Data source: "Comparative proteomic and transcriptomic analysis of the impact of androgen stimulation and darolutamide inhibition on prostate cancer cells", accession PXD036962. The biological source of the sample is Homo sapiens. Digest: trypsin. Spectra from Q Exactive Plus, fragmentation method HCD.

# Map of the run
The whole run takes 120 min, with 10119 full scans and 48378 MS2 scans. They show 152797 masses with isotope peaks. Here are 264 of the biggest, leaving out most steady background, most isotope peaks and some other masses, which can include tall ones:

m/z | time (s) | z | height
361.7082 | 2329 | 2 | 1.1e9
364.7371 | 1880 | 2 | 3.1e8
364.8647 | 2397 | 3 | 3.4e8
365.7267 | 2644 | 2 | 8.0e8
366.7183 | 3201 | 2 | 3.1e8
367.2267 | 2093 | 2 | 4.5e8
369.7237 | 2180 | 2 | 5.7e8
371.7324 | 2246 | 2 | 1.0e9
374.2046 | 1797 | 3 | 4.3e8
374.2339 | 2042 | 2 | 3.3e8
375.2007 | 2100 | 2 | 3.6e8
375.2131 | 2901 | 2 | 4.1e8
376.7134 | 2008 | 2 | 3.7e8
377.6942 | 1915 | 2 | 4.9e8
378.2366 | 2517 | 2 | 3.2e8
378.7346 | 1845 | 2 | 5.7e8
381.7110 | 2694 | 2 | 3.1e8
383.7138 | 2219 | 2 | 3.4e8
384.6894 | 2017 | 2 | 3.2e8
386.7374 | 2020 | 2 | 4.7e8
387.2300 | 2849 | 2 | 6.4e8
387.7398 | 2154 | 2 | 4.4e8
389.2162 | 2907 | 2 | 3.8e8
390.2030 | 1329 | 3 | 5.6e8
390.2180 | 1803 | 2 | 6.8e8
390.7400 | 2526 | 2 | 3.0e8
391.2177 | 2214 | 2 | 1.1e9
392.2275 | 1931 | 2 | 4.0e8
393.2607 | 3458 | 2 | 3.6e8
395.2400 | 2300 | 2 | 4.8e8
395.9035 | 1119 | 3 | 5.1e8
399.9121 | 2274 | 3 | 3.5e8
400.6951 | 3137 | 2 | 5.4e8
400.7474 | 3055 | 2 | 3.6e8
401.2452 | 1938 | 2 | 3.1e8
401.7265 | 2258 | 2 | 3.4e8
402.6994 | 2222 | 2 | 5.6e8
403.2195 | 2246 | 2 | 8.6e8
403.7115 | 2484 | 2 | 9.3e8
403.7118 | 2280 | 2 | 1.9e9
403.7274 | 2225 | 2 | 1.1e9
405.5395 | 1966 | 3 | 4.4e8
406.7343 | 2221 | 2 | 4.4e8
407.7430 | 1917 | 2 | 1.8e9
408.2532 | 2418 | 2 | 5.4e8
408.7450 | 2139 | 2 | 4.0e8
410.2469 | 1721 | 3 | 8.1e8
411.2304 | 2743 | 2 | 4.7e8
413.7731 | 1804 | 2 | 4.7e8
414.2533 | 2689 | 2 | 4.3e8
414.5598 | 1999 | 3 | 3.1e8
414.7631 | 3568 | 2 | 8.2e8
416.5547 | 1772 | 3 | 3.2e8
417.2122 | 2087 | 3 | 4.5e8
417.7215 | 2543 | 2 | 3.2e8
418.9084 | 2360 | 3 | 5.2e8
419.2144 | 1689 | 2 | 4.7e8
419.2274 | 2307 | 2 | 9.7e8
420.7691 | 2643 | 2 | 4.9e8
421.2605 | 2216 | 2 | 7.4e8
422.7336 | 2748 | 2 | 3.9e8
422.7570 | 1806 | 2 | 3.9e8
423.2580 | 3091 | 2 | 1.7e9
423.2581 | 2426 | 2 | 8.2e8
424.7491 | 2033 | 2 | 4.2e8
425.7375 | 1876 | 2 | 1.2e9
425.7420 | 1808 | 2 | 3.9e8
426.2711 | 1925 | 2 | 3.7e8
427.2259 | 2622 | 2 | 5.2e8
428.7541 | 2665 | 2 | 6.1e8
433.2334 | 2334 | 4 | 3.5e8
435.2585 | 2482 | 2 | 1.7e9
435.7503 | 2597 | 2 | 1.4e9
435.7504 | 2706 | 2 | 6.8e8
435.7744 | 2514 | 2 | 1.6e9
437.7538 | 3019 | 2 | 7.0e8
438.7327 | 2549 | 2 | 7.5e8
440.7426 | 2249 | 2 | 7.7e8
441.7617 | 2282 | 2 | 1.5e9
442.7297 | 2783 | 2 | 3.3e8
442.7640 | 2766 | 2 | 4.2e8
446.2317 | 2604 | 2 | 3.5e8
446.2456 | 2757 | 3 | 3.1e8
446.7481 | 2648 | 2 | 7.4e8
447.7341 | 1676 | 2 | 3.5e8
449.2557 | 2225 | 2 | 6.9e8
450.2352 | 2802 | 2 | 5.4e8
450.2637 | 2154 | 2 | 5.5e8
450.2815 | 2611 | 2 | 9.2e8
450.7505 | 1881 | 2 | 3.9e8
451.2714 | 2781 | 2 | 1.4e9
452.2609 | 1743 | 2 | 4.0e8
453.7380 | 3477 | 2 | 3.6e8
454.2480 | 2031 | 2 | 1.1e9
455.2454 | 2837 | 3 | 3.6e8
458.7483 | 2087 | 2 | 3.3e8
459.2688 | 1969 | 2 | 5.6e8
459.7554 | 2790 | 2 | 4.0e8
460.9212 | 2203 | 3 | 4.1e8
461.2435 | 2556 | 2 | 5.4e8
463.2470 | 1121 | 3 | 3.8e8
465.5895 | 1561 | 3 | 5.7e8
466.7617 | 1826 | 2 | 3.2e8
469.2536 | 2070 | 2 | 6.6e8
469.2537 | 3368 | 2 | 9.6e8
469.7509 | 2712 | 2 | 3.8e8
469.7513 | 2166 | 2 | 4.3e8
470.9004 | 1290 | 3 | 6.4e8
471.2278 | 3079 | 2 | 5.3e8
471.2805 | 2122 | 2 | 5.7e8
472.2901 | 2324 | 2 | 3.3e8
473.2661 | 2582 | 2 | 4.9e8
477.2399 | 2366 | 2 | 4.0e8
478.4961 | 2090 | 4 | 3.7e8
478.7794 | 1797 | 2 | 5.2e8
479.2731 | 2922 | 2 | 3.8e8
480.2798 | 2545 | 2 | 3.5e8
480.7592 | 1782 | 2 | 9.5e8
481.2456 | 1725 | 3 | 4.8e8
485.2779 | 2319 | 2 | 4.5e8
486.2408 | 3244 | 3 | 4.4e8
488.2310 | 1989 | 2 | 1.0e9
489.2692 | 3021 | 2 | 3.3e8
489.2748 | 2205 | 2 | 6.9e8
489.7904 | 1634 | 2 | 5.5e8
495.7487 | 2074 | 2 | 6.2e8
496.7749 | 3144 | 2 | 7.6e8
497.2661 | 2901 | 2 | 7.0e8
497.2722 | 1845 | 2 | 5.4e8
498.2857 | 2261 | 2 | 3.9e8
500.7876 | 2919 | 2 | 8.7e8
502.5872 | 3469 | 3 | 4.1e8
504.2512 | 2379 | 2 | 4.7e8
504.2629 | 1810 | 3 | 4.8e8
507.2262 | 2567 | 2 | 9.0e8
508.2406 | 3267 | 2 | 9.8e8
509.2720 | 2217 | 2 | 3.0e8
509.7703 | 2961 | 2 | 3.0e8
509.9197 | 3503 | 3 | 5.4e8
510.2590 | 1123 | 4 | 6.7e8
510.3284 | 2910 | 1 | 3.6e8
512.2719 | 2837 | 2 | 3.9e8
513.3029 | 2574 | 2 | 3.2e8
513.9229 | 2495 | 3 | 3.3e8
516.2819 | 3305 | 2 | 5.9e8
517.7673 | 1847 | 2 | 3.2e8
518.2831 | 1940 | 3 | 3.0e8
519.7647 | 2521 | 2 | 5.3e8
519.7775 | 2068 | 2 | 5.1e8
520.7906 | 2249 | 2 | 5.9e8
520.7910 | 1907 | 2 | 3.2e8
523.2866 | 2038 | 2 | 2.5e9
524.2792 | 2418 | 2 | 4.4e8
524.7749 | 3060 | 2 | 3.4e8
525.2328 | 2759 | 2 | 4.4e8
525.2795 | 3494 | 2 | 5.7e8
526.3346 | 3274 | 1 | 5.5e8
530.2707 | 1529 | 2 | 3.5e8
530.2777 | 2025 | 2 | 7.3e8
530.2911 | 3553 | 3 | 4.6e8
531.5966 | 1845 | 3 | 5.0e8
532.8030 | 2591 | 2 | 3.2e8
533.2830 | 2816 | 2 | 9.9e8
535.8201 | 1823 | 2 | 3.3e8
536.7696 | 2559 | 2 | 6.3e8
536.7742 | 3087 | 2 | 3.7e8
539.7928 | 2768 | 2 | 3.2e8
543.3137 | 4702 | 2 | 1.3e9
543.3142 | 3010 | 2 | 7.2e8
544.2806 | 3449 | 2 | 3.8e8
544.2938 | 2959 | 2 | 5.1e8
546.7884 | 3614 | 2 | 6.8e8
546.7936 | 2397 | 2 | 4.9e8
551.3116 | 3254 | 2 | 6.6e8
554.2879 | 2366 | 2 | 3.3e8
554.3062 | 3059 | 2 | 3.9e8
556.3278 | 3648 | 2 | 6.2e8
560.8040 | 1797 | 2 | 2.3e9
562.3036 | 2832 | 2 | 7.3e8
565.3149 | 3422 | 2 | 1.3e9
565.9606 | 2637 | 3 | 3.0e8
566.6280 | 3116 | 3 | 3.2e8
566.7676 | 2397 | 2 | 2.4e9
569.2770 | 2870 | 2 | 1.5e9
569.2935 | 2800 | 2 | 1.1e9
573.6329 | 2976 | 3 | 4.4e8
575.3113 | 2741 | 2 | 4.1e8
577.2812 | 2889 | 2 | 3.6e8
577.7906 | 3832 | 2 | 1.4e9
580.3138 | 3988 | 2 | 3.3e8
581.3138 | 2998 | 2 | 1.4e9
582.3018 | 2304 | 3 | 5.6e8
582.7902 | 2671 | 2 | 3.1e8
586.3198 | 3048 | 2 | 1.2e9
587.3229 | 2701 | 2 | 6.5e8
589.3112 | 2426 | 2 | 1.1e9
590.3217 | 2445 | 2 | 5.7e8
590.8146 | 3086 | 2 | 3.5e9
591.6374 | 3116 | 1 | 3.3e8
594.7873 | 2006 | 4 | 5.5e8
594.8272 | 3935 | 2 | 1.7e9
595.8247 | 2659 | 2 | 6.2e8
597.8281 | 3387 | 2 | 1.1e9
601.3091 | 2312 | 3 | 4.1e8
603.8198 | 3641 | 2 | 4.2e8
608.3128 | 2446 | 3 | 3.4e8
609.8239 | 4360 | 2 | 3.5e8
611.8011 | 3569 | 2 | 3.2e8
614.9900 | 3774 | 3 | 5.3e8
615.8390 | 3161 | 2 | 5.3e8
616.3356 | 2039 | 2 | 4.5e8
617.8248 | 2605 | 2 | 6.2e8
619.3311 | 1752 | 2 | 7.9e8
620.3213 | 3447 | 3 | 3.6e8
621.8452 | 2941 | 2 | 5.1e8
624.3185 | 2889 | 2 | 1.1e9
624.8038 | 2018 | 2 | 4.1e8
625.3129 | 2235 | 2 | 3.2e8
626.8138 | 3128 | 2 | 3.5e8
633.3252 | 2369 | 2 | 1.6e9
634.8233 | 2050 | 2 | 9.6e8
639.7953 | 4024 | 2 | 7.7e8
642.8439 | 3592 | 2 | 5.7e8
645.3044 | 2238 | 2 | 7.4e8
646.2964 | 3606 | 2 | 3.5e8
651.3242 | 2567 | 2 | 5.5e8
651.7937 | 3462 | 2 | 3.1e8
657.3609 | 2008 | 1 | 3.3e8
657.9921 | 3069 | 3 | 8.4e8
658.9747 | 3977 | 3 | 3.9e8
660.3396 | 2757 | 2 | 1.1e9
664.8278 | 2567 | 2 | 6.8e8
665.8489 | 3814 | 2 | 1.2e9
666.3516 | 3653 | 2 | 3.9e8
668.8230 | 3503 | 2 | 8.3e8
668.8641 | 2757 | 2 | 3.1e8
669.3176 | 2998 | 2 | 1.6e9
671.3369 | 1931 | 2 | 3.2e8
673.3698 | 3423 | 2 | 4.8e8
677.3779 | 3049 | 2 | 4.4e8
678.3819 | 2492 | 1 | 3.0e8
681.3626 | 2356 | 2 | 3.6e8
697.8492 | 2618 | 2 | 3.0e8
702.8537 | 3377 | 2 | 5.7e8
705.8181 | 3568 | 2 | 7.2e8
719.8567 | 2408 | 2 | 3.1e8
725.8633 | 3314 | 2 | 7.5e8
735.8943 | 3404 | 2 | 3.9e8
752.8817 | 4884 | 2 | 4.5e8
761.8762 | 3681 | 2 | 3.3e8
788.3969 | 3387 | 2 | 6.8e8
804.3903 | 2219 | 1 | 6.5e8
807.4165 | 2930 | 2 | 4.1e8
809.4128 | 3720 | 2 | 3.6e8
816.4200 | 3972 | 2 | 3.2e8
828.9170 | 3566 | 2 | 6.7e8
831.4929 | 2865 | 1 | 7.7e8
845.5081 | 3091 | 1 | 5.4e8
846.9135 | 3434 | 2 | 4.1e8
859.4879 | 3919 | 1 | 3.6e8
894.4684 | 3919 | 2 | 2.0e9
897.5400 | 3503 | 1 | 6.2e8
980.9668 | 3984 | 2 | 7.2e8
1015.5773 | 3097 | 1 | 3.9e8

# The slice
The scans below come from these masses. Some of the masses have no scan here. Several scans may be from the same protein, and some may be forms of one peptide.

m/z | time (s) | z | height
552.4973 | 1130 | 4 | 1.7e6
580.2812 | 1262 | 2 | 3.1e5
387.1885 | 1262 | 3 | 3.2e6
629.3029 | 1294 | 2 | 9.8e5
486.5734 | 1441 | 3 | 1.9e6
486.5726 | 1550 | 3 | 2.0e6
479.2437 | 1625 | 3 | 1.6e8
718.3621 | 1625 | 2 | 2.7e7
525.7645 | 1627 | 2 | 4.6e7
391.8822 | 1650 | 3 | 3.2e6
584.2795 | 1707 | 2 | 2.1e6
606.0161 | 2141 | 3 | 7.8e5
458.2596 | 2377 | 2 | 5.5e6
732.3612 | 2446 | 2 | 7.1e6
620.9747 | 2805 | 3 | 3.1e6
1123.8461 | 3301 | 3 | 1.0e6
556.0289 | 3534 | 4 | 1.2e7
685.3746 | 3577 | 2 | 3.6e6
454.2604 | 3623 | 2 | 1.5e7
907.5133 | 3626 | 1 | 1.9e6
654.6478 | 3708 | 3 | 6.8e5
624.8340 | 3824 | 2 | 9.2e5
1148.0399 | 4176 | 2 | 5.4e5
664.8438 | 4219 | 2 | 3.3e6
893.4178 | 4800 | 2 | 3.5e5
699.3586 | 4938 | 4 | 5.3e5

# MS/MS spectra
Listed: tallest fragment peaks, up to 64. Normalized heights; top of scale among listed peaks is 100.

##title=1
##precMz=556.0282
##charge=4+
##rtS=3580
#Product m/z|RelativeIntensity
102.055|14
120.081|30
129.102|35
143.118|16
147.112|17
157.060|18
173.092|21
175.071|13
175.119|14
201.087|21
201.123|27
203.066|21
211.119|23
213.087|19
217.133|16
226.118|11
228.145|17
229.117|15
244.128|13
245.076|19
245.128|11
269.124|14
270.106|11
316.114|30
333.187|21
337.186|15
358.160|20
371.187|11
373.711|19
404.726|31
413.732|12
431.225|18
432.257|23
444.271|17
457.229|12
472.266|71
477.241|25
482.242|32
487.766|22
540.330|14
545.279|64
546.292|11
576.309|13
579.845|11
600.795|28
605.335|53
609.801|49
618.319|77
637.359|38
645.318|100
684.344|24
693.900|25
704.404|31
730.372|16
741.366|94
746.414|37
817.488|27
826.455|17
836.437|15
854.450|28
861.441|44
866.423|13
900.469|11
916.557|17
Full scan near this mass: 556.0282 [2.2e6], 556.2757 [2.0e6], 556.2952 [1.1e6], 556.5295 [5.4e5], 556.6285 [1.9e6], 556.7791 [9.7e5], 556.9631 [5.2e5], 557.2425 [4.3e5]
Interpreted peaks: nothing assigned
Best candidate: unidentified

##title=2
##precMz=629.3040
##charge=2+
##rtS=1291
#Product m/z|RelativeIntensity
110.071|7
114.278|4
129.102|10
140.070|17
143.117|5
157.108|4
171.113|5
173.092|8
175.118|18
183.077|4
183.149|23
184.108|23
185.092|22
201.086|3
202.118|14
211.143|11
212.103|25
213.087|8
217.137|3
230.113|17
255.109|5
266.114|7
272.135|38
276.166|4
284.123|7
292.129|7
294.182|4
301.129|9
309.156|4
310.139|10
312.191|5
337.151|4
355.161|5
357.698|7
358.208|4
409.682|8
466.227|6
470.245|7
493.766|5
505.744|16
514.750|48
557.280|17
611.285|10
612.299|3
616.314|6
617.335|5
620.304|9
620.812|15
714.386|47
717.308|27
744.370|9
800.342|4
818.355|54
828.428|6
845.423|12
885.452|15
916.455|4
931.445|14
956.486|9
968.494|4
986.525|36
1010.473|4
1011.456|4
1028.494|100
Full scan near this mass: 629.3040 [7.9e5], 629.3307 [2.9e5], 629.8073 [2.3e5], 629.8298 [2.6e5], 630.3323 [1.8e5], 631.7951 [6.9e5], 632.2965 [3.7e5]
Interpreted peaks: 175.118 = y1+, 276.166 = y2+, 470.245 = y4+, 557.280 = y5+, 717.308 = y6+, 818.355 = y7+, 409.682 = y7++, 931.445 = y8+, 466.227 = y8++, 1028.494 = y9+, 514.750 = y9++, 230.113 = b2+, 157.108 = y1-H2O+, 800.342 = y7-H2O+, 1010.473 = y9-H2O+, 505.744 = y9-H2O++, 212.103 = b2-H2O+, 213.087 = b2-NH3+, 309.156 = b3-H2O+, 310.139 = b3-NH3+, 202.118 = a2+, 183.149 = PL-CO internal, 211.143 = PL internal, 294.182 = TPL-H2O internal, 312.191 = TPL internal, 110.071 = H immonium
Best candidate: QTPLTC[Carbamidomethyl]SGHTR (near certain)
Protein: Serine-threonine kinase receptor-associated protein (STRAP, Q9Y3F4)

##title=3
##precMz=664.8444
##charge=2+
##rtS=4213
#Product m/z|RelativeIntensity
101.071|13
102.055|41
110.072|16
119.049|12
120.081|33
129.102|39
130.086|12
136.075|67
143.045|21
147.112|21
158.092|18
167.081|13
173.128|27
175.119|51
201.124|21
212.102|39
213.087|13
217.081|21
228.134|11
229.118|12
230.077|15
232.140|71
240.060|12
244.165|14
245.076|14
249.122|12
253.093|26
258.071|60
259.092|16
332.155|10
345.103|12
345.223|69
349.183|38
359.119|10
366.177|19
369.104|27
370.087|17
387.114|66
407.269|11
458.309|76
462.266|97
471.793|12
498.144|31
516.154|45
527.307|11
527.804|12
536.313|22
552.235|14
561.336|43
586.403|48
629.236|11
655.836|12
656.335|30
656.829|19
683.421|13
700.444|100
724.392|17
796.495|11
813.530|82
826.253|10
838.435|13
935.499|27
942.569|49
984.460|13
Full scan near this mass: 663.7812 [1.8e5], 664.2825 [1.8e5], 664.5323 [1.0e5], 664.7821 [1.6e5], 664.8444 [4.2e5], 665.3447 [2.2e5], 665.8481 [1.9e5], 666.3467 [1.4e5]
Interpreted peaks: 175.119 = y1+, 232.140 = y2+, 345.223 = y3+, 458.309 = y4+, 586.403 = y5+, 700.444 = y6+, 813.530 = y7+, 407.269 = y7++, 942.569 = y8+, 471.793 = y8++, 536.313 = y9++, 143.045 = b1+, 258.071 = b2+, 387.114 = b3+, 516.154 = b4+, 629.236 = b5+, 984.460 = b8+, 158.092 = y1-NH3+, 683.421 = y6-NH3+, 796.495 = y7-NH3+, 527.307 = y9-H2O++, 527.804 = y9-NH3++, 240.060 = b2-H2O+, 369.104 = b3-H2O+, 370.087 = b3-NH3+, 498.144 = b4-H2O+, 230.077 = a2+, 359.119 = a3+, 655.836 = p-H2O++, 656.335 = p-NH3++, 217.081 = DE-CO internal, 228.134 = LN internal, 245.076 = DE internal, 259.092 = EE internal, 102.055 = E immonium
Best candidate: [Formyl]-NDEELNKLLGR (very likely)
Protein: Histone H2A type 1-B/E (H2AC4, P04908) (or a close relative)

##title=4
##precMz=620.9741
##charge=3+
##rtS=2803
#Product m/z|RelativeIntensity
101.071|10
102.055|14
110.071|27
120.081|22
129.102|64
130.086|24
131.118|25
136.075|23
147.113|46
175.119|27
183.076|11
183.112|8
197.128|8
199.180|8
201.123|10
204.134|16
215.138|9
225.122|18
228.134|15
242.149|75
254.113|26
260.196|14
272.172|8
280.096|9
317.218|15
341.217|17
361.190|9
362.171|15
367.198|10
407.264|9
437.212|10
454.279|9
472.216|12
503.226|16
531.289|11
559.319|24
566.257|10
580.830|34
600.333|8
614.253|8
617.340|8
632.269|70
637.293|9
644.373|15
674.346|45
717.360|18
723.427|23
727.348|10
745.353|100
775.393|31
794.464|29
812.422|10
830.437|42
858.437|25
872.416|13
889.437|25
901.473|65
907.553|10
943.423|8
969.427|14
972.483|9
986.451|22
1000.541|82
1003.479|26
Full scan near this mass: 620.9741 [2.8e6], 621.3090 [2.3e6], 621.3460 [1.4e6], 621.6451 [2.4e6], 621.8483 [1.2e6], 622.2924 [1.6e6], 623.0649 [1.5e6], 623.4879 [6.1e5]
Interpreted peaks: 147.113 = y1+, 260.196 = y2+, 317.218 = y3+, 559.319 = y5+, 674.346 = y6+, 775.393 = y7+, 889.437 = y8+, 1003.479 = y9+, 503.226 = b5+, 632.269 = b6+, 745.353 = b7+, 858.437 = b8+, 972.483 = b9+, 129.102 = y1-H2O+, 130.086 = y1-NH3+, 872.416 = y8-NH3+, 986.451 = y9-NH3+, 614.253 = b6-H2O+, 727.348 = b7-H2O+, 717.360 = a7+, 101.071 = Q immonium, 102.055 = E immonium
Best candidate: KGGEMEILNNTDNQGIK (near certain)
Protein: Ras GTPase-activating-like protein IQGAP2 (IQGAP2, Q13576)
Likely also present: LQVAGEITTGPR, charge 2, m/z 621.35; its peaks: 175.119 = y1+, 242.149 = b2+, 272.172 = y2+, 341.217 = b3+, 531.289 = y5+, 644.373 = y6+, 830.437 = y8+, 901.473 = y9+, 1000.541 = y10+

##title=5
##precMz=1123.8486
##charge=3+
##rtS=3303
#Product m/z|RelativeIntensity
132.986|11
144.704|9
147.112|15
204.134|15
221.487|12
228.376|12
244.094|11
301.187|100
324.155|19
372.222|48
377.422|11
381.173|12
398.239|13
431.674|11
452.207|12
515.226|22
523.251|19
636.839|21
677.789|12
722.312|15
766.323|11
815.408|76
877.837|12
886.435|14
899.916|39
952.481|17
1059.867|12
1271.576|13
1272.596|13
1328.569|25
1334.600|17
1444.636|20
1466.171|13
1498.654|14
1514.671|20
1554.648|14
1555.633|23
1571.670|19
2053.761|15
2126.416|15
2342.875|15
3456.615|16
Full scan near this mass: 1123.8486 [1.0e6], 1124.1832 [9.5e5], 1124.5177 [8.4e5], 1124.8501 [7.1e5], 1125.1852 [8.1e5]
Interpreted peaks: 147.112 = y1+, 204.134 = y2+, 301.187 = y3+, 372.222 = y4+, 815.408 = y8+, 886.435 = y9+, 899.916 = y18++, 244.094 = b2+, 722.312 = b14++, 1514.671 = b15+, 1571.670 = b16+, 677.789 = b13-H2O++, 1554.648 = b16-NH3+, 324.155 = PPE internal, 381.173 = GPPE internal, 515.226 = PC[Carbamidomethyl]SVA internal, 523.251 = PPEAAG internal
Best candidate: QDPGTDRTEDSGLAAGPPEAAGENFAPC[Carbamidomethyl]SVAPGK (very likely)
Protein: FLYWCH family member 2 (FLYWCH2, Q96CP2)

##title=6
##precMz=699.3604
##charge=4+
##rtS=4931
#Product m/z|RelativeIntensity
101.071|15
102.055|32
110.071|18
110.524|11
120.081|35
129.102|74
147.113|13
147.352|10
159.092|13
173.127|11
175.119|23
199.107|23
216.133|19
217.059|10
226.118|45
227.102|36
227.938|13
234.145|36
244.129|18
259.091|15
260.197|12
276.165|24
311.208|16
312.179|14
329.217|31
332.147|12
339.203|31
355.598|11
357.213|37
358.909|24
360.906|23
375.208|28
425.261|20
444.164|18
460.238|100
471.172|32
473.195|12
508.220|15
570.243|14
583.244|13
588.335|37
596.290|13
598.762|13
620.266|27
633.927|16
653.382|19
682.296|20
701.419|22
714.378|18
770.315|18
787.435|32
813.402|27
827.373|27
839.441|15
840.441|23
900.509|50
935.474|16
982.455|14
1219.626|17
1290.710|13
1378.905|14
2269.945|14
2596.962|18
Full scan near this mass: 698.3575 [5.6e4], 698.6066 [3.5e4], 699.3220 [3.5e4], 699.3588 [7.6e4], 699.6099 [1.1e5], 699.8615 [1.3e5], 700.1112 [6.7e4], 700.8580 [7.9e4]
Interpreted peaks: 147.113 = y1+, 234.145 = y2+, 460.238 = y4+, 588.335 = y5+, 701.419 = y6+, 1290.710 = y11+, 714.378 = y12++, 1219.626 = y21++, 813.402 = y21+++, 244.129 = b2+, 357.213 = b3+, 827.373 = b7+, 226.118 = b2-H2O+, 227.102 = b2-NH3+, 339.203 = b3-H2O+, 982.455 = b17-NH3++, 129.102 = a1+, 216.133 = a2+, 329.217 = a3+, 259.091 = EE internal, 471.172 = PEED internal, 570.243 = PEEDV internal, 101.071 = Q immonium, 102.055 = E immonium, 110.071 = H immonium, 120.081 = F immonium
Best candidate: [Formyl]-KSLPEEDVAEIQHAEEFLIKPESK (long shot); else K[Formyl]SLPEEDVAEIQHAEEFLIKPESK (long shot)
The fragments leave the site open.
Protein: H/ACA ribonucleoprotein complex subunit DKC1 (DKC1, O60832), if the peptide is right

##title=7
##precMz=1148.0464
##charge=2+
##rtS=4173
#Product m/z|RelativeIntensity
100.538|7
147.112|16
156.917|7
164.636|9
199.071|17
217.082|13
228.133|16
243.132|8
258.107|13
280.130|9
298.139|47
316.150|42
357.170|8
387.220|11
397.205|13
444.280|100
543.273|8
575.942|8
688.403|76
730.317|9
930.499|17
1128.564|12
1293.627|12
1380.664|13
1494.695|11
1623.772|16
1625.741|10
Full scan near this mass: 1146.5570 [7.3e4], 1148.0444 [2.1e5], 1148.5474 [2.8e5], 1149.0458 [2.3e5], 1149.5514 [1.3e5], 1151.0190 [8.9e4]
Interpreted peaks: 147.112 = y1+, 444.280 = y4+, 688.403 = y6+, 930.499 = y8+, 1293.627 = y11+, 1380.664 = y12+, 1494.695 = y13+, 1623.772 = y14+, 217.082 = b2+, 316.150 = b3+, 543.273 = b5+, 1128.564 = y10-H2O+, 199.071 = b2-H2O+, 298.139 = b3-H2O+, 397.205 = b4-H2O+, 228.133 = VQ internal, 258.107 = QE internal
Best candidate: ESVVQEENSFSENQPFPSLK (near certain)
Protein: Glycerophosphocholine phosphodiesterase GPCPD1 (GPCPD1, Q9NPB8)

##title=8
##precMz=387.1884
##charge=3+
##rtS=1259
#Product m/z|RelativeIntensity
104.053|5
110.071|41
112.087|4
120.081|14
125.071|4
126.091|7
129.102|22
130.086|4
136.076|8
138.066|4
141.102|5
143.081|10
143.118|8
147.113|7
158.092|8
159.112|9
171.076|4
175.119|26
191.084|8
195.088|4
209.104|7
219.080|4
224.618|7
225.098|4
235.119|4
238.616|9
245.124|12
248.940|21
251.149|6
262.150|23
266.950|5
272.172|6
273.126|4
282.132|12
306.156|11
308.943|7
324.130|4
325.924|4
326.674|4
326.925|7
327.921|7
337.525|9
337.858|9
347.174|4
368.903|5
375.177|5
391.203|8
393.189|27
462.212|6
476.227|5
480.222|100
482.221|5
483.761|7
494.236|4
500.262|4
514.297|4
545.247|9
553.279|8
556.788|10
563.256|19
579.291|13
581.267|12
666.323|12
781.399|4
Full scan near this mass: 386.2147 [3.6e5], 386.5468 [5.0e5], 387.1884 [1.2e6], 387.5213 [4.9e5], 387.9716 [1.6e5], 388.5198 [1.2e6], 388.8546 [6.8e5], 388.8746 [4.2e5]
Interpreted peaks: 175.119 = y1+, 262.150 = y2+, 480.222 = y4+, 579.291 = y5+, 666.323 = y6+, 306.156 = b3+, 393.189 = b4+, 494.236 = b5+, 581.267 = b6+, 158.092 = y1-NH3+, 245.124 = y2-NH3+, 462.212 = y4-H2O+, 375.177 = b4-H2O+, 476.227 = b5-H2O+, 238.616 = b5-H2O++, 563.256 = b6-H2O+, 282.132 = b6-H2O++, 141.102 = a2+, 191.084 = SM-CO internal, 209.104 = AH internal, 219.080 = SM internal, 225.098 = HS internal, 104.053 = M immonium, 110.071 = H immonium, 112.087 = R-NH3 immonium
Best candidate: PAHSTSVSMSR (near certain)
Protein: Histone lysine demethylase PHF8 (PHF8, Q9UPP1)

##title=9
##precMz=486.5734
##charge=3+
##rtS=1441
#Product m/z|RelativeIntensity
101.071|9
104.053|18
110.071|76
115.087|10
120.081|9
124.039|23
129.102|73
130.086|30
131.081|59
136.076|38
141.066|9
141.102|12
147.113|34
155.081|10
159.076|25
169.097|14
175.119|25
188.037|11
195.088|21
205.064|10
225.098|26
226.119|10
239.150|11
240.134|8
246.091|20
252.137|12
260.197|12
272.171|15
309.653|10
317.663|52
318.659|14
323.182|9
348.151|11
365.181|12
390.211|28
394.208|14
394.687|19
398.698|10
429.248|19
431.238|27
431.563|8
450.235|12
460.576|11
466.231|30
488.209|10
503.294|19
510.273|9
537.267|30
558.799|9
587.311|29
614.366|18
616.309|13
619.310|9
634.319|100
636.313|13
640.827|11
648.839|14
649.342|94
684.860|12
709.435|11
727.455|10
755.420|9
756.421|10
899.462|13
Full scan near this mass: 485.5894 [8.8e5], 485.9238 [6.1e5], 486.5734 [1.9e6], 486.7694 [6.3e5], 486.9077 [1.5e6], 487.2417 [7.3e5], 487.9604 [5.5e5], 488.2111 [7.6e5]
Interpreted peaks: 147.113 = y1+, 365.181 = y2+, 466.231 = y3+, 537.267 = y4+, 634.319 = y5+, 317.663 = y5++, 195.088 = b2+, 323.182 = b3+, 636.313 = b6+, 318.659 = b6++, 129.102 = y1-H2O+, 130.086 = y1-NH3+, 348.151 = y2-NH3+, 616.309 = y5-H2O+, 252.137 = b5-H2O++, 309.653 = b6-H2O++, 110.071 = H immonium
Best candidate: HGKPTDSTPATW[Dioxidation]K (very likely)
Protein: H/ACA ribonucleoprotein complex subunit DKC1 (DKC1, O60832)

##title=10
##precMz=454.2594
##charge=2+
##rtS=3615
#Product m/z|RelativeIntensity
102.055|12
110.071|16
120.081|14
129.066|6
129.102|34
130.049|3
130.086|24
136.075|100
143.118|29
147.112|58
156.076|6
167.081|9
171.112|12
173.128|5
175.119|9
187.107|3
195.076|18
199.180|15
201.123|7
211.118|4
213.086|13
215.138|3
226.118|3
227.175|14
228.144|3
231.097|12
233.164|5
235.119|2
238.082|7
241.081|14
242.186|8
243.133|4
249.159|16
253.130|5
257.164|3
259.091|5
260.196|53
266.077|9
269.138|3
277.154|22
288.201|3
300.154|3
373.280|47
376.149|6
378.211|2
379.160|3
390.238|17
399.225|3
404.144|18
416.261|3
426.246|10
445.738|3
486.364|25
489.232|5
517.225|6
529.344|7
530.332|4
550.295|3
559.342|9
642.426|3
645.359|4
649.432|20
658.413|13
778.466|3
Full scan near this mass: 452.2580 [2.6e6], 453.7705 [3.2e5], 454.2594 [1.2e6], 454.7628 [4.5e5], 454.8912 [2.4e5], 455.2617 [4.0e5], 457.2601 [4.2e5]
Interpreted peaks: 147.112 = y1+, 260.196 = y2+, 373.280 = y3+, 486.364 = y4+, 649.432 = y5+, 778.466 = y6+, 259.091 = b2+, 129.102 = y1-H2O+, 130.086 = y1-NH3+, 242.186 = y2-H2O+, 241.081 = b2-H2O+, 404.144 = b3-H2O+, 517.225 = b4-H2O+, 102.055 = a1+, 231.097 = a2+, 199.180 = LL-CO internal, 227.175 = LL internal, 249.159 = YL-CO internal, 277.154 = YL internal, 390.238 = YLL internal, 136.075 = Y immonium
Best candidate: EEYLLLK (near certain)
Protein: Ras GTPase-activating-like protein IQGAP2 (IQGAP2, Q13576)

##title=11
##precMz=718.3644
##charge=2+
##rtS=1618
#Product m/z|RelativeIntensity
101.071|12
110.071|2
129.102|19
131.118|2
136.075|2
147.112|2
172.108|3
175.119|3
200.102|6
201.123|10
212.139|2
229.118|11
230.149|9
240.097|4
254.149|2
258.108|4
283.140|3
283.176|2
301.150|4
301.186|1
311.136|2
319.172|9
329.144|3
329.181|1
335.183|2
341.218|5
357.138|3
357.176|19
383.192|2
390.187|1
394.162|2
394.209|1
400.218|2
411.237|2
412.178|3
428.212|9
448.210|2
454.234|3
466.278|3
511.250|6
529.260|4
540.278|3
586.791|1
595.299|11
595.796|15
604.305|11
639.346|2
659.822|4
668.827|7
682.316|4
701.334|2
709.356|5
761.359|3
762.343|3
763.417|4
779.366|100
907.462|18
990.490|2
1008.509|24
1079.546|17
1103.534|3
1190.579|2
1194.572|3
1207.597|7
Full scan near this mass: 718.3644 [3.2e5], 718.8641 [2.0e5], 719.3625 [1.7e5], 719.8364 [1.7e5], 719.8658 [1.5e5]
Interpreted peaks: 175.119 = y1+, 319.172 = y3+, 448.210 = y4+, 682.316 = y6+, 779.366 = y7+, 390.187 = y7++, 907.462 = y8+, 454.234 = y8++, 1008.509 = y9+, 1079.546 = y10+, 540.278 = y10++, 1207.597 = y11+, 604.305 = y11++, 668.827 = y12++, 229.118 = b2+, 357.176 = b3+, 428.212 = b4+, 529.260 = b5+, 329.181 = b6++, 761.359 = y7-H2O+, 762.343 = y7-NH3+, 990.490 = y9-H2O+, 1190.579 = y11-NH3+, 595.299 = y11-H2O++, 595.796 = y11-NH3++, 659.822 = y12-H2O++, 511.250 = b5-H2O+, 639.346 = b6-H2O+, 201.123 = a2+, 400.218 = a4+, 709.356 = p-H2O++, 172.108 = QA-CO internal, 200.102 = QA internal, 212.139 = TK-H2O internal, 230.149 = TK internal, 240.097 = EQ-H2O internal, 258.108 = EQ internal, 283.140 = QAT-H2O internal, 283.176 = ATK-H2O internal, 301.150 = QAT internal, 301.186 = ATK internal, 311.136 = EQA-H2O internal, 329.144 = EQA internal, 101.071 = Q immonium
Best candidate: VEQATKPSFESGR (near certain)
Protein: RNA-binding motif protein, X chromosome (RBMX, P38159)

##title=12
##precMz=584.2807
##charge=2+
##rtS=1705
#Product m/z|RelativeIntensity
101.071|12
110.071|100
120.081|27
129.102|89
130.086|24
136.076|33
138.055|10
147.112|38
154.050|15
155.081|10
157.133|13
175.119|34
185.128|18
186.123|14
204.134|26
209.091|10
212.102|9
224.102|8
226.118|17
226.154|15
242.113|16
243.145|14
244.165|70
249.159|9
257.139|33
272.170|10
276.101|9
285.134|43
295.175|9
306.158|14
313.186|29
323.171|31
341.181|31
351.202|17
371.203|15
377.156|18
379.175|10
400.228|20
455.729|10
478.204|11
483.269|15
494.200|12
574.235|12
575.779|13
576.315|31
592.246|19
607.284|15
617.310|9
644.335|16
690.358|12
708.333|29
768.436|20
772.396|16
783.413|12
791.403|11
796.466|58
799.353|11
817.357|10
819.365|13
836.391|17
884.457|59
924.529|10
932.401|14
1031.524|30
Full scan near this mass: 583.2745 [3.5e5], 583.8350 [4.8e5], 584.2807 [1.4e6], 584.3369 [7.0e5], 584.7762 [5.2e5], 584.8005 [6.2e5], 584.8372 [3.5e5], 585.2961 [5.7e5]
Interpreted peaks: 147.112 = y1+, 204.134 = y2+, 351.202 = y3+, 576.315 = y6+, 690.358 = y7+, 791.403 = y8+, 377.156 = b3+, 478.204 = b4+, 592.246 = b5+, 817.357 = b8+, 129.102 = y1-H2O+, 130.086 = y1-NH3+, 186.123 = y2-H2O+, 455.729 = y9-H2O++, 574.235 = b5-H2O+, 799.353 = b8-H2O+, 212.102 = a2+, 226.118 = PGA internal, 101.071 = Q immonium, 110.071 = H immonium, 120.081 = F immonium
Best candidate: [Gln->pyro-Glu]-QQHTNPGAFGK (near certain)
Protein: Nucleoside diphosphate-linked moiety X motif 6 (NUDT6, P53370)

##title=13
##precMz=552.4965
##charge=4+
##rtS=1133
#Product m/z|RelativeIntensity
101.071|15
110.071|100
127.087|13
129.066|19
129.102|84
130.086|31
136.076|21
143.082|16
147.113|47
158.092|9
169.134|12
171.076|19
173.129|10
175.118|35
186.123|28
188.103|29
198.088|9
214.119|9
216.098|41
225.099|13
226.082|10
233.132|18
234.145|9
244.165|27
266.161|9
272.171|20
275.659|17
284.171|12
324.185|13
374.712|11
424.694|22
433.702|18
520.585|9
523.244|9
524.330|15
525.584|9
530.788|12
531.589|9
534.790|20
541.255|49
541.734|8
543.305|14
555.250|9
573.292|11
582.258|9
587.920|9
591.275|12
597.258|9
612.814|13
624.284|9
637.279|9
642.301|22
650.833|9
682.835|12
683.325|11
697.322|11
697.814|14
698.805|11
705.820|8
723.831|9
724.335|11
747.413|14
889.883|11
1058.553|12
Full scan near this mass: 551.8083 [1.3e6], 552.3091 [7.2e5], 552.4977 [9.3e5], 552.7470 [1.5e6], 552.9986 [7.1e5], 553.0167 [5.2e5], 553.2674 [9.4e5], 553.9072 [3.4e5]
Interpreted peaks: 147.113 = y1+, 284.171 = y2+, 541.255 = y4+, 642.301 = y5+, 433.702 = y7++, 541.734 = y9++, 591.275 = y10++, 723.831 = y12++, 889.883 = y15++, 216.098 = b2+, 129.102 = y1-H2O+, 130.086 = y1-NH3+, 266.161 = y2-H2O+, 523.244 = y4-H2O+, 624.284 = y5-H2O+, 424.694 = y7-H2O++, 582.258 = y10-H2O++, 198.088 = b2-H2O+, 597.258 = b6-NH3+, 697.322 = b7-CH4SO+, 188.103 = a2+, 101.071 = Q immonium, 110.071 = H immonium, 724.335 = y12++ M+1
Best candidate: NTNVNAM[Oxidation]HQVTDSHTPC[Carbamidomethyl]HK (near certain)
Protein: Unconventional prefoldin RPB5 interactor 1 (URI1, O94763)

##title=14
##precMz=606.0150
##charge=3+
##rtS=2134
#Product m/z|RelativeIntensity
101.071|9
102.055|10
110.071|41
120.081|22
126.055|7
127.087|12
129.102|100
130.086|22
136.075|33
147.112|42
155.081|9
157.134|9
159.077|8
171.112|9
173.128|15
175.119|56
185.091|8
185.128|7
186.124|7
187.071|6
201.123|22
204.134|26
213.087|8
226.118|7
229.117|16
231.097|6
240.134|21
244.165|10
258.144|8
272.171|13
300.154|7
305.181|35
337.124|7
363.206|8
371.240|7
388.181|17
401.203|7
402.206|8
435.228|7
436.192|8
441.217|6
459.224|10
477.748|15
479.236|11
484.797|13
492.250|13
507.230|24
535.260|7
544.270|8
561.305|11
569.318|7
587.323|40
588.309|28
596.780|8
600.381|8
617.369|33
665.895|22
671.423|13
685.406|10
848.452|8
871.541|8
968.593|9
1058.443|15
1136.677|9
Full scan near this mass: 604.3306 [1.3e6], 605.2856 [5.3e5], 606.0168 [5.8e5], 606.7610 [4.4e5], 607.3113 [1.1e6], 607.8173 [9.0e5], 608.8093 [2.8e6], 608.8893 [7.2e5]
Interpreted peaks: 175.119 = y1+, 371.240 = y3+, 186.124 = y3++, 600.381 = y5+, 671.423 = y6+, 871.541 = y8+, 968.593 = y9+, 484.797 = y9++, 1136.677 = y11+, 617.369 = y12++, 665.895 = y13++, 229.117 = b2+, 848.452 = b8+, 201.123 = a2+, 102.055 = E immonium
Best candidate: VEEKPPPAPSIATKPVR (near certain)
Protein: Protein PRRC2C (PRRC2C, Q9Y520)

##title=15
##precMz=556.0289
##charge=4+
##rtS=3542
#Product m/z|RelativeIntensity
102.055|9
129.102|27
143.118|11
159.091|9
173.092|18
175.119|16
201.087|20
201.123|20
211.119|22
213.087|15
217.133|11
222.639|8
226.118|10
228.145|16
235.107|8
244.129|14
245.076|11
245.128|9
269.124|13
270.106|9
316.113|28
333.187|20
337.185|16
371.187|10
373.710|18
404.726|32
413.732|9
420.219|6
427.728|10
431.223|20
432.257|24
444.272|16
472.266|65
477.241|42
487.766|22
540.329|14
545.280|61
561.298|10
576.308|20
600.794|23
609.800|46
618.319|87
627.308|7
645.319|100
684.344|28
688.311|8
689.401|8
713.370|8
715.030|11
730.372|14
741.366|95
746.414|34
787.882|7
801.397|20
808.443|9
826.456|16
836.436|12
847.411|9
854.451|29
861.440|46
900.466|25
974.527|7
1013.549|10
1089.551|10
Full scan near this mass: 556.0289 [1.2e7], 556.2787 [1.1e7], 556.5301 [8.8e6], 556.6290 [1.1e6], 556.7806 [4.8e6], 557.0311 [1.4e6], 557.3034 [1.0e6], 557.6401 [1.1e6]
Interpreted peaks: nothing assigned
Best candidate: unassigned

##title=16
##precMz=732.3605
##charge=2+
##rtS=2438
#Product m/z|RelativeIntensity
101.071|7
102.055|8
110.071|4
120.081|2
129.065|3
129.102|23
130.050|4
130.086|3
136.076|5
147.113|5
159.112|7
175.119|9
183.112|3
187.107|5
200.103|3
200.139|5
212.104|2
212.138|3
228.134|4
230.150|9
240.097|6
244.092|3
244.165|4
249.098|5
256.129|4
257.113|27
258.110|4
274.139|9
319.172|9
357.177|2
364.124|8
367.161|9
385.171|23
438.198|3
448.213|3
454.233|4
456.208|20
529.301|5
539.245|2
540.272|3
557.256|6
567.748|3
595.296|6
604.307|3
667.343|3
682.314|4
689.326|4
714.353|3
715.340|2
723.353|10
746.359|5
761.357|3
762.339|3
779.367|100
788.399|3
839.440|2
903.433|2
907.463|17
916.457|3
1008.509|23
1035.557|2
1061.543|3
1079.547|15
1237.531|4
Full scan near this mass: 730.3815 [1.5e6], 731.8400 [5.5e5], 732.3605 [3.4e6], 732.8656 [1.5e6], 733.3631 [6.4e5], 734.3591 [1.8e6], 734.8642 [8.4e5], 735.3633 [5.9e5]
Relative to scan 11, this peptide measures about 27.99 Da heavier. Recurring here: that scan's y6+, y7+, y8+, y8++, y9+, y10+, y10++ and y11++. Shifted by that mass: that scan's b2+ to 257.113, b3+ to 385.171, b4+ to 456.208, b5+ to 557.256.
Interpreted peaks: 175.119 = y1+, 319.172 = y3+, 448.213 = y4+, 682.314 = y6+, 779.367 = y7+, 907.463 = y8+, 454.233 = y8++, 1008.509 = y9+, 1079.547 = y10+, 540.272 = y10++, 604.307 = y11++, 257.113 = b2+, 385.171 = b3+, 456.208 = b4+, 557.256 = b5+, 761.357 = y7-H2O+, 762.339 = y7-NH3+, 1061.543 = y10-H2O+, 595.296 = y11-H2O++, 367.161 = b3-H2O+, 438.198 = b4-H2O+, 539.245 = b5-H2O+, 667.343 = b6-H2O+, 357.177 = a3+, 723.353 = p-H2O++, 200.103 = QA internal, 212.138 = TK-H2O internal, 230.150 = TK internal, 240.097 = EQ-H2O internal, 258.110 = EQ internal, 101.071 = Q immonium, 102.055 = E immonium, 120.081 = F immonium
Best candidate: [Formyl]-VEQATKPSFESGR (very likely)
Protein: RNA-binding motif protein, X chromosome (RBMX, P38159)

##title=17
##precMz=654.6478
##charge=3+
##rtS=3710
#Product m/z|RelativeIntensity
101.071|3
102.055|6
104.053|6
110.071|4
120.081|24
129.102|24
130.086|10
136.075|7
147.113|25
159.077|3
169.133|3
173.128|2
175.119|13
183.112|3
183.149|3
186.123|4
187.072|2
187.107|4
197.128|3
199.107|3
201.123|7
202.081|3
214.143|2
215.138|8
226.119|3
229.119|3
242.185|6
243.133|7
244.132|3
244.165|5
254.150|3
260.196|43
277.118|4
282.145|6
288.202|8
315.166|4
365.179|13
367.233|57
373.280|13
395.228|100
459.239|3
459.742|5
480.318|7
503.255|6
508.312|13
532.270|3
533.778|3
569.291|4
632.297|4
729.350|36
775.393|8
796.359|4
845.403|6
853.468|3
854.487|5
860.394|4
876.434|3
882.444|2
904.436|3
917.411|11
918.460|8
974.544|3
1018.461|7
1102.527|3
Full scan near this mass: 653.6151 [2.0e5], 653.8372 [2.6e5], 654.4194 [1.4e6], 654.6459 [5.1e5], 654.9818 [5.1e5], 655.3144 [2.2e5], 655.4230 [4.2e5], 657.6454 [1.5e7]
Interpreted peaks: 175.119 = y1+, 503.255 = y4+, 632.297 = y5+, 729.350 = y6+, 365.179 = y6++, 860.394 = y7+, 917.411 = y8+, 1018.461 = y9+, 244.132 = b2+, 569.291 = b5+, 845.403 = b7+, 1102.527 = b10+, 226.119 = b2-H2O+, 102.055 = E immonium, 104.053 = M immonium, 120.081 = F immonium
Best candidate: DKEPVFEVTGMPENVDR (near certain)
Protein: RNA-binding E3 ubiquitin-protein ligase MEX3C (MEX3C, Q5U5Q3) (or a close relative)

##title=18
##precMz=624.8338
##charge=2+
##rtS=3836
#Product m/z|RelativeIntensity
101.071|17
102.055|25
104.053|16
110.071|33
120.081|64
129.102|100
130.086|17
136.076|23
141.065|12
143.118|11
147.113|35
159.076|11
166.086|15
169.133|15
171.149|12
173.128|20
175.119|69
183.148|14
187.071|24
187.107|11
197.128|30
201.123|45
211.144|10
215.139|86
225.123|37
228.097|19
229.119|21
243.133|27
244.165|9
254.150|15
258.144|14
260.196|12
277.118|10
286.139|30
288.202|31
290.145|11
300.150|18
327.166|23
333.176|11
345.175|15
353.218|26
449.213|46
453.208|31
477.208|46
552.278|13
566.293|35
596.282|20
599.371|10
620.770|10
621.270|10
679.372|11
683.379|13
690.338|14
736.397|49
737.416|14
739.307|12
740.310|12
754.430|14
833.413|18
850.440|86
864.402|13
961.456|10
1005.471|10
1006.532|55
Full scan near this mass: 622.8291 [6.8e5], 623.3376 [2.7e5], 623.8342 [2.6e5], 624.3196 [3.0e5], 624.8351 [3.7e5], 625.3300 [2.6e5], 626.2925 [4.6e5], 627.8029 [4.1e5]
Interpreted peaks: 175.119 = y1+, 290.145 = y2+, 453.208 = y3+, 566.293 = y4+, 679.372 = y5+, 736.397 = y6+, 850.440 = y7+, 1006.532 = y9+, 243.133 = b2+, 833.413 = y7-NH3+, 225.123 = b2-H2O+, 552.278 = b6-H2O+, 102.055 = a1+, 215.139 = a2+, 136.076 = Y immonium
Best candidate: ELGVNGLIYDR (near certain)
Protein: Glycerophosphocholine phosphodiesterase GPCPD1 (GPCPD1, Q9NPB8)

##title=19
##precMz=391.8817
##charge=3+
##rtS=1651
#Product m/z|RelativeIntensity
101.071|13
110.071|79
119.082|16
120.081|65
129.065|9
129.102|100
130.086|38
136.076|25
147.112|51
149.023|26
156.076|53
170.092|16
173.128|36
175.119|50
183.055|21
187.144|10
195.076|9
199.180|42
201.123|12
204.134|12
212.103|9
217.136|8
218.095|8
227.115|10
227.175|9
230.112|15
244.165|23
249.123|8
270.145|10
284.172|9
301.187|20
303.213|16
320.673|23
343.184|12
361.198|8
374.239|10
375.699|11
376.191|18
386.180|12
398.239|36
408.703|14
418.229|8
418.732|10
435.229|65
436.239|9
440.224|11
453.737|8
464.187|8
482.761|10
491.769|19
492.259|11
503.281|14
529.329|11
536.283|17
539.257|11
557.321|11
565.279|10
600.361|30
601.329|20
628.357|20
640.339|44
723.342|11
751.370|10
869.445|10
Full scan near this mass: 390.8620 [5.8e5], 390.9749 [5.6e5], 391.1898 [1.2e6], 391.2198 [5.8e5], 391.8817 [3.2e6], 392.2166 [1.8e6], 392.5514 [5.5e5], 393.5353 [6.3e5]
Interpreted peaks: nothing assigned
Best candidate: unassigned

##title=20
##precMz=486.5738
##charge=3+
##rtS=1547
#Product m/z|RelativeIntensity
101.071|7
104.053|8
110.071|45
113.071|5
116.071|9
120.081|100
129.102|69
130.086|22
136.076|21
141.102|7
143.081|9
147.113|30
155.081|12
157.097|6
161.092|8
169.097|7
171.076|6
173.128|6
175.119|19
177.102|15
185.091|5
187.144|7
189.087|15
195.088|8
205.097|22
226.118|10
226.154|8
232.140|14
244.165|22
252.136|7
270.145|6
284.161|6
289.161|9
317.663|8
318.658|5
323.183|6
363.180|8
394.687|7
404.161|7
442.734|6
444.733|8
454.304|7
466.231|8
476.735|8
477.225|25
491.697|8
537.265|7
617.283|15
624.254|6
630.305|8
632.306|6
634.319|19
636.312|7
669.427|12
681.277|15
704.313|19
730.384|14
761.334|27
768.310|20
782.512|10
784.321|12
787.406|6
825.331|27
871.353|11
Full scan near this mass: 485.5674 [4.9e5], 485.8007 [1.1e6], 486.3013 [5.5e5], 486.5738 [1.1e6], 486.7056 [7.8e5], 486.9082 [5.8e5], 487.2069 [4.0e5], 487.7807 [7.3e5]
Same precursor as scan 9, but 2 min later. Recurring here: that scan's b3+, b6+, b6++, y1+, y3+, y4+, y5+ and y5++.
Interpreted peaks: 147.113 = y1+, 466.231 = y3+, 537.265 = y4+, 634.319 = y5+, 317.663 = y5++, 632.306 = y11++, 195.088 = b2+, 323.183 = b3+, 636.312 = b6+, 318.658 = b6++, 129.102 = y1-H2O+, 130.086 = y1-NH3+, 252.136 = b5-H2O++, 270.145 = TPA internal, 110.071 = H immonium
Best candidate: HGKPTDSTPATW[Dioxidation]K (very likely)
Protein: H/ACA ribonucleoprotein complex subunit DKC1 (DKC1, O60832)

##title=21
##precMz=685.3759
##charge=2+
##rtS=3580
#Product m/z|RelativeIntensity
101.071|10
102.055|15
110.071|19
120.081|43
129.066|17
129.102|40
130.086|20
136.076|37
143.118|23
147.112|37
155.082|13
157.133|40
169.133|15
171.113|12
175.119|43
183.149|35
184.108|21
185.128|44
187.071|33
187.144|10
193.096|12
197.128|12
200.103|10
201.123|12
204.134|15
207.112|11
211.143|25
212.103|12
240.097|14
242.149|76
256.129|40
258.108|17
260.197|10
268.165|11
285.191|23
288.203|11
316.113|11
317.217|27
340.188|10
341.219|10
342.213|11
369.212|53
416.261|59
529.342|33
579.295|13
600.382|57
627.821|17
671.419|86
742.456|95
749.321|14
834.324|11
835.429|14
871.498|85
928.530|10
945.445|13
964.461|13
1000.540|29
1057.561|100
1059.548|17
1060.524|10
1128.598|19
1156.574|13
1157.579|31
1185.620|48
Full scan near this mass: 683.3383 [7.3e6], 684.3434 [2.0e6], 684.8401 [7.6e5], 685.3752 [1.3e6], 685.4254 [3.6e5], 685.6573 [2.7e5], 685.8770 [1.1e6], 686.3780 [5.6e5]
Interpreted peaks: 175.119 = y1+, 288.203 = y2+, 416.261 = y4+, 529.342 = y5+, 600.382 = y6+, 671.419 = y7+, 742.456 = y8+, 871.498 = y9+, 1000.540 = y10+, 1057.561 = y11+, 1128.598 = y12+, 1185.620 = y13+, 185.128 = b2+, 242.149 = b3+, 342.213 = y3-NH3+, 157.133 = a2+, 101.071 = AG-CO internal, 129.066 = AG internal, 143.118 = IG-CO internal, 171.113 = IG internal, 187.071 = GE internal, 200.103 = AGA internal, 240.097 = AGE-H2O internal, 258.108 = AGE internal, 316.113 = GEE internal, 102.055 = E immonium
Best candidate: LAGAGEEAAAIGALR (near certain)
Protein: Leukocyte receptor cluster member 9 (LENG9, Q96B70)

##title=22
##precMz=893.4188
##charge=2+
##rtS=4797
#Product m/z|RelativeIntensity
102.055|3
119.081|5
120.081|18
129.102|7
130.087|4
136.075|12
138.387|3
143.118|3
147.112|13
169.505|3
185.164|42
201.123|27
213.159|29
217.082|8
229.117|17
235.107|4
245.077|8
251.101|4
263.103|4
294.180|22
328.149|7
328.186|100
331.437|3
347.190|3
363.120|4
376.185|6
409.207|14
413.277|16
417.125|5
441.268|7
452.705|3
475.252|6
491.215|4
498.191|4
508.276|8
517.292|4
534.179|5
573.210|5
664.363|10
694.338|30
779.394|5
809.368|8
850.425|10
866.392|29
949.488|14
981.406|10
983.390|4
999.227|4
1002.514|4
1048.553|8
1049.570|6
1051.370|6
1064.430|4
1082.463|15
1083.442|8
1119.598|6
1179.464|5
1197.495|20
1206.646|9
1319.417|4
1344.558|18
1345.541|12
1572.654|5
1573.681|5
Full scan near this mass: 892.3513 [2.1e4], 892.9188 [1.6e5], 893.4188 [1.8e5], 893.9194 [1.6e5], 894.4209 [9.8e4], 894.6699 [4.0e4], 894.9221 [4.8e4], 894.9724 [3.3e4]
Interpreted peaks: 147.112 = y1+, 347.190 = y3+, 517.292 = y5+, 664.363 = y6+, 779.394 = y7+, 850.425 = y8+, 949.488 = y9+, 475.252 = y9++, 1048.553 = y10+, 1119.598 = y11+, 1206.646 = y12+, 245.077 = b2+, 417.125 = b4+, 129.102 = y1-H2O+, 130.087 = y1-NH3+, 217.082 = a2+, 102.055 = E immonium, 120.081 = F immonium, 136.075 = Y immonium
Best candidate: DEN[Deamidated]GYSAVVADFGLAEK (very likely); else DENGYSAVVADFGLAEK via the M+1 peak (long shot)
Either deamidation, or the instrument picked a heavier isotope.
Protein: Dual specificity testis-specific protein kinase 2 (TESK2, Q96S53)

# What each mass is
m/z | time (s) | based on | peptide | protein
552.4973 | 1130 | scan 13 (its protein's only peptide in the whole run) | NTNVNAM[Oxidation]HQVTDSHTPC[Carbamidomethyl]HK | URI1 (rests on one peptide)
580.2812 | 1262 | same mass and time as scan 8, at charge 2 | PAHSTSVSMSR | PHF8
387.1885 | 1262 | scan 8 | PAHSTSVSMSR | PHF8
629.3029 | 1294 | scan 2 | QTPLTC[Carbamidomethyl]SGHTR | STRAP
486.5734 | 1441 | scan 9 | HGKPTDSTPATW[Dioxidation]K | DKC1
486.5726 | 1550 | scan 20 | HGKPTDSTPATW[Dioxidation]K | DKC1
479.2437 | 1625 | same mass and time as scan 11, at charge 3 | VEQATKPSFESGR | RBMX
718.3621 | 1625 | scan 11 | VEQATKPSFESGR | RBMX
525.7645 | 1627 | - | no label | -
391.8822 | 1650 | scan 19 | no label | -
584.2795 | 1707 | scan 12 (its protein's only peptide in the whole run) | [Gln->pyro-Glu]-QQHTNPGAFGK | NUDT6 (rests on one peptide)
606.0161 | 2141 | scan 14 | VEEKPPPAPSIATKPVR | PRRC2C
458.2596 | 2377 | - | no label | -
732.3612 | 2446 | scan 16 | [Formyl]-VEQATKPSFESGR | RBMX
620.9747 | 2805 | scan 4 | KGGEMEILNNTDNQGIK | IQGAP2
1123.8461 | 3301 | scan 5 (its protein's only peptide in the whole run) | QDPGTDRTEDSGLAAGPPEAAGENFAPC[Carbamidomethyl]SVAPGK | FLYWCH2 (rests on one peptide)
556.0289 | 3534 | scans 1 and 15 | no label | -
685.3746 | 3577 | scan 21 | LAGAGEEAAAIGALR | LENG9
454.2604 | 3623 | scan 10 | EEYLLLK | IQGAP2
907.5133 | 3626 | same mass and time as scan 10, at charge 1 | EEYLLLK | IQGAP2
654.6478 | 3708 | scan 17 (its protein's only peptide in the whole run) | DKEPVFEVTGMPENVDR | MEX3C (or a close relative) (rests on one peptide)
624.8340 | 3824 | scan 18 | ELGVNGLIYDR | GPCPD1
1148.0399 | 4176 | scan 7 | ESVVQEENSFSENQPFPSLK | GPCPD1
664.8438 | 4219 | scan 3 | [Formyl]-NDEELNKLLGR | H2AC4 (or a close relative)
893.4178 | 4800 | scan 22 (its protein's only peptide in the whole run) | DEN[Deamidated]GYSAVVADFGLAEK | TESK2 (rests on one peptide)
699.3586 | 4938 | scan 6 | [Formyl]-KSLPEEDVAEIQHAEEFLIKPESK (only a guess) | DKC1, if the peptide is right

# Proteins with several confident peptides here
- Scans 4 and 10: 2 peptides of Ras GTPase-activating-like protein IQGAP2 (IQGAP2, Q13576). These scans cover residues 856-872 and 931-937 of its 1575 residues.
- Scans 7 and 18: 2 peptides of Glycerophosphocholine phosphodiesterase GPCPD1 (GPCPD1, Q9NPB8). These scans cover residues 423-442 and 600-610 of its 672 residues.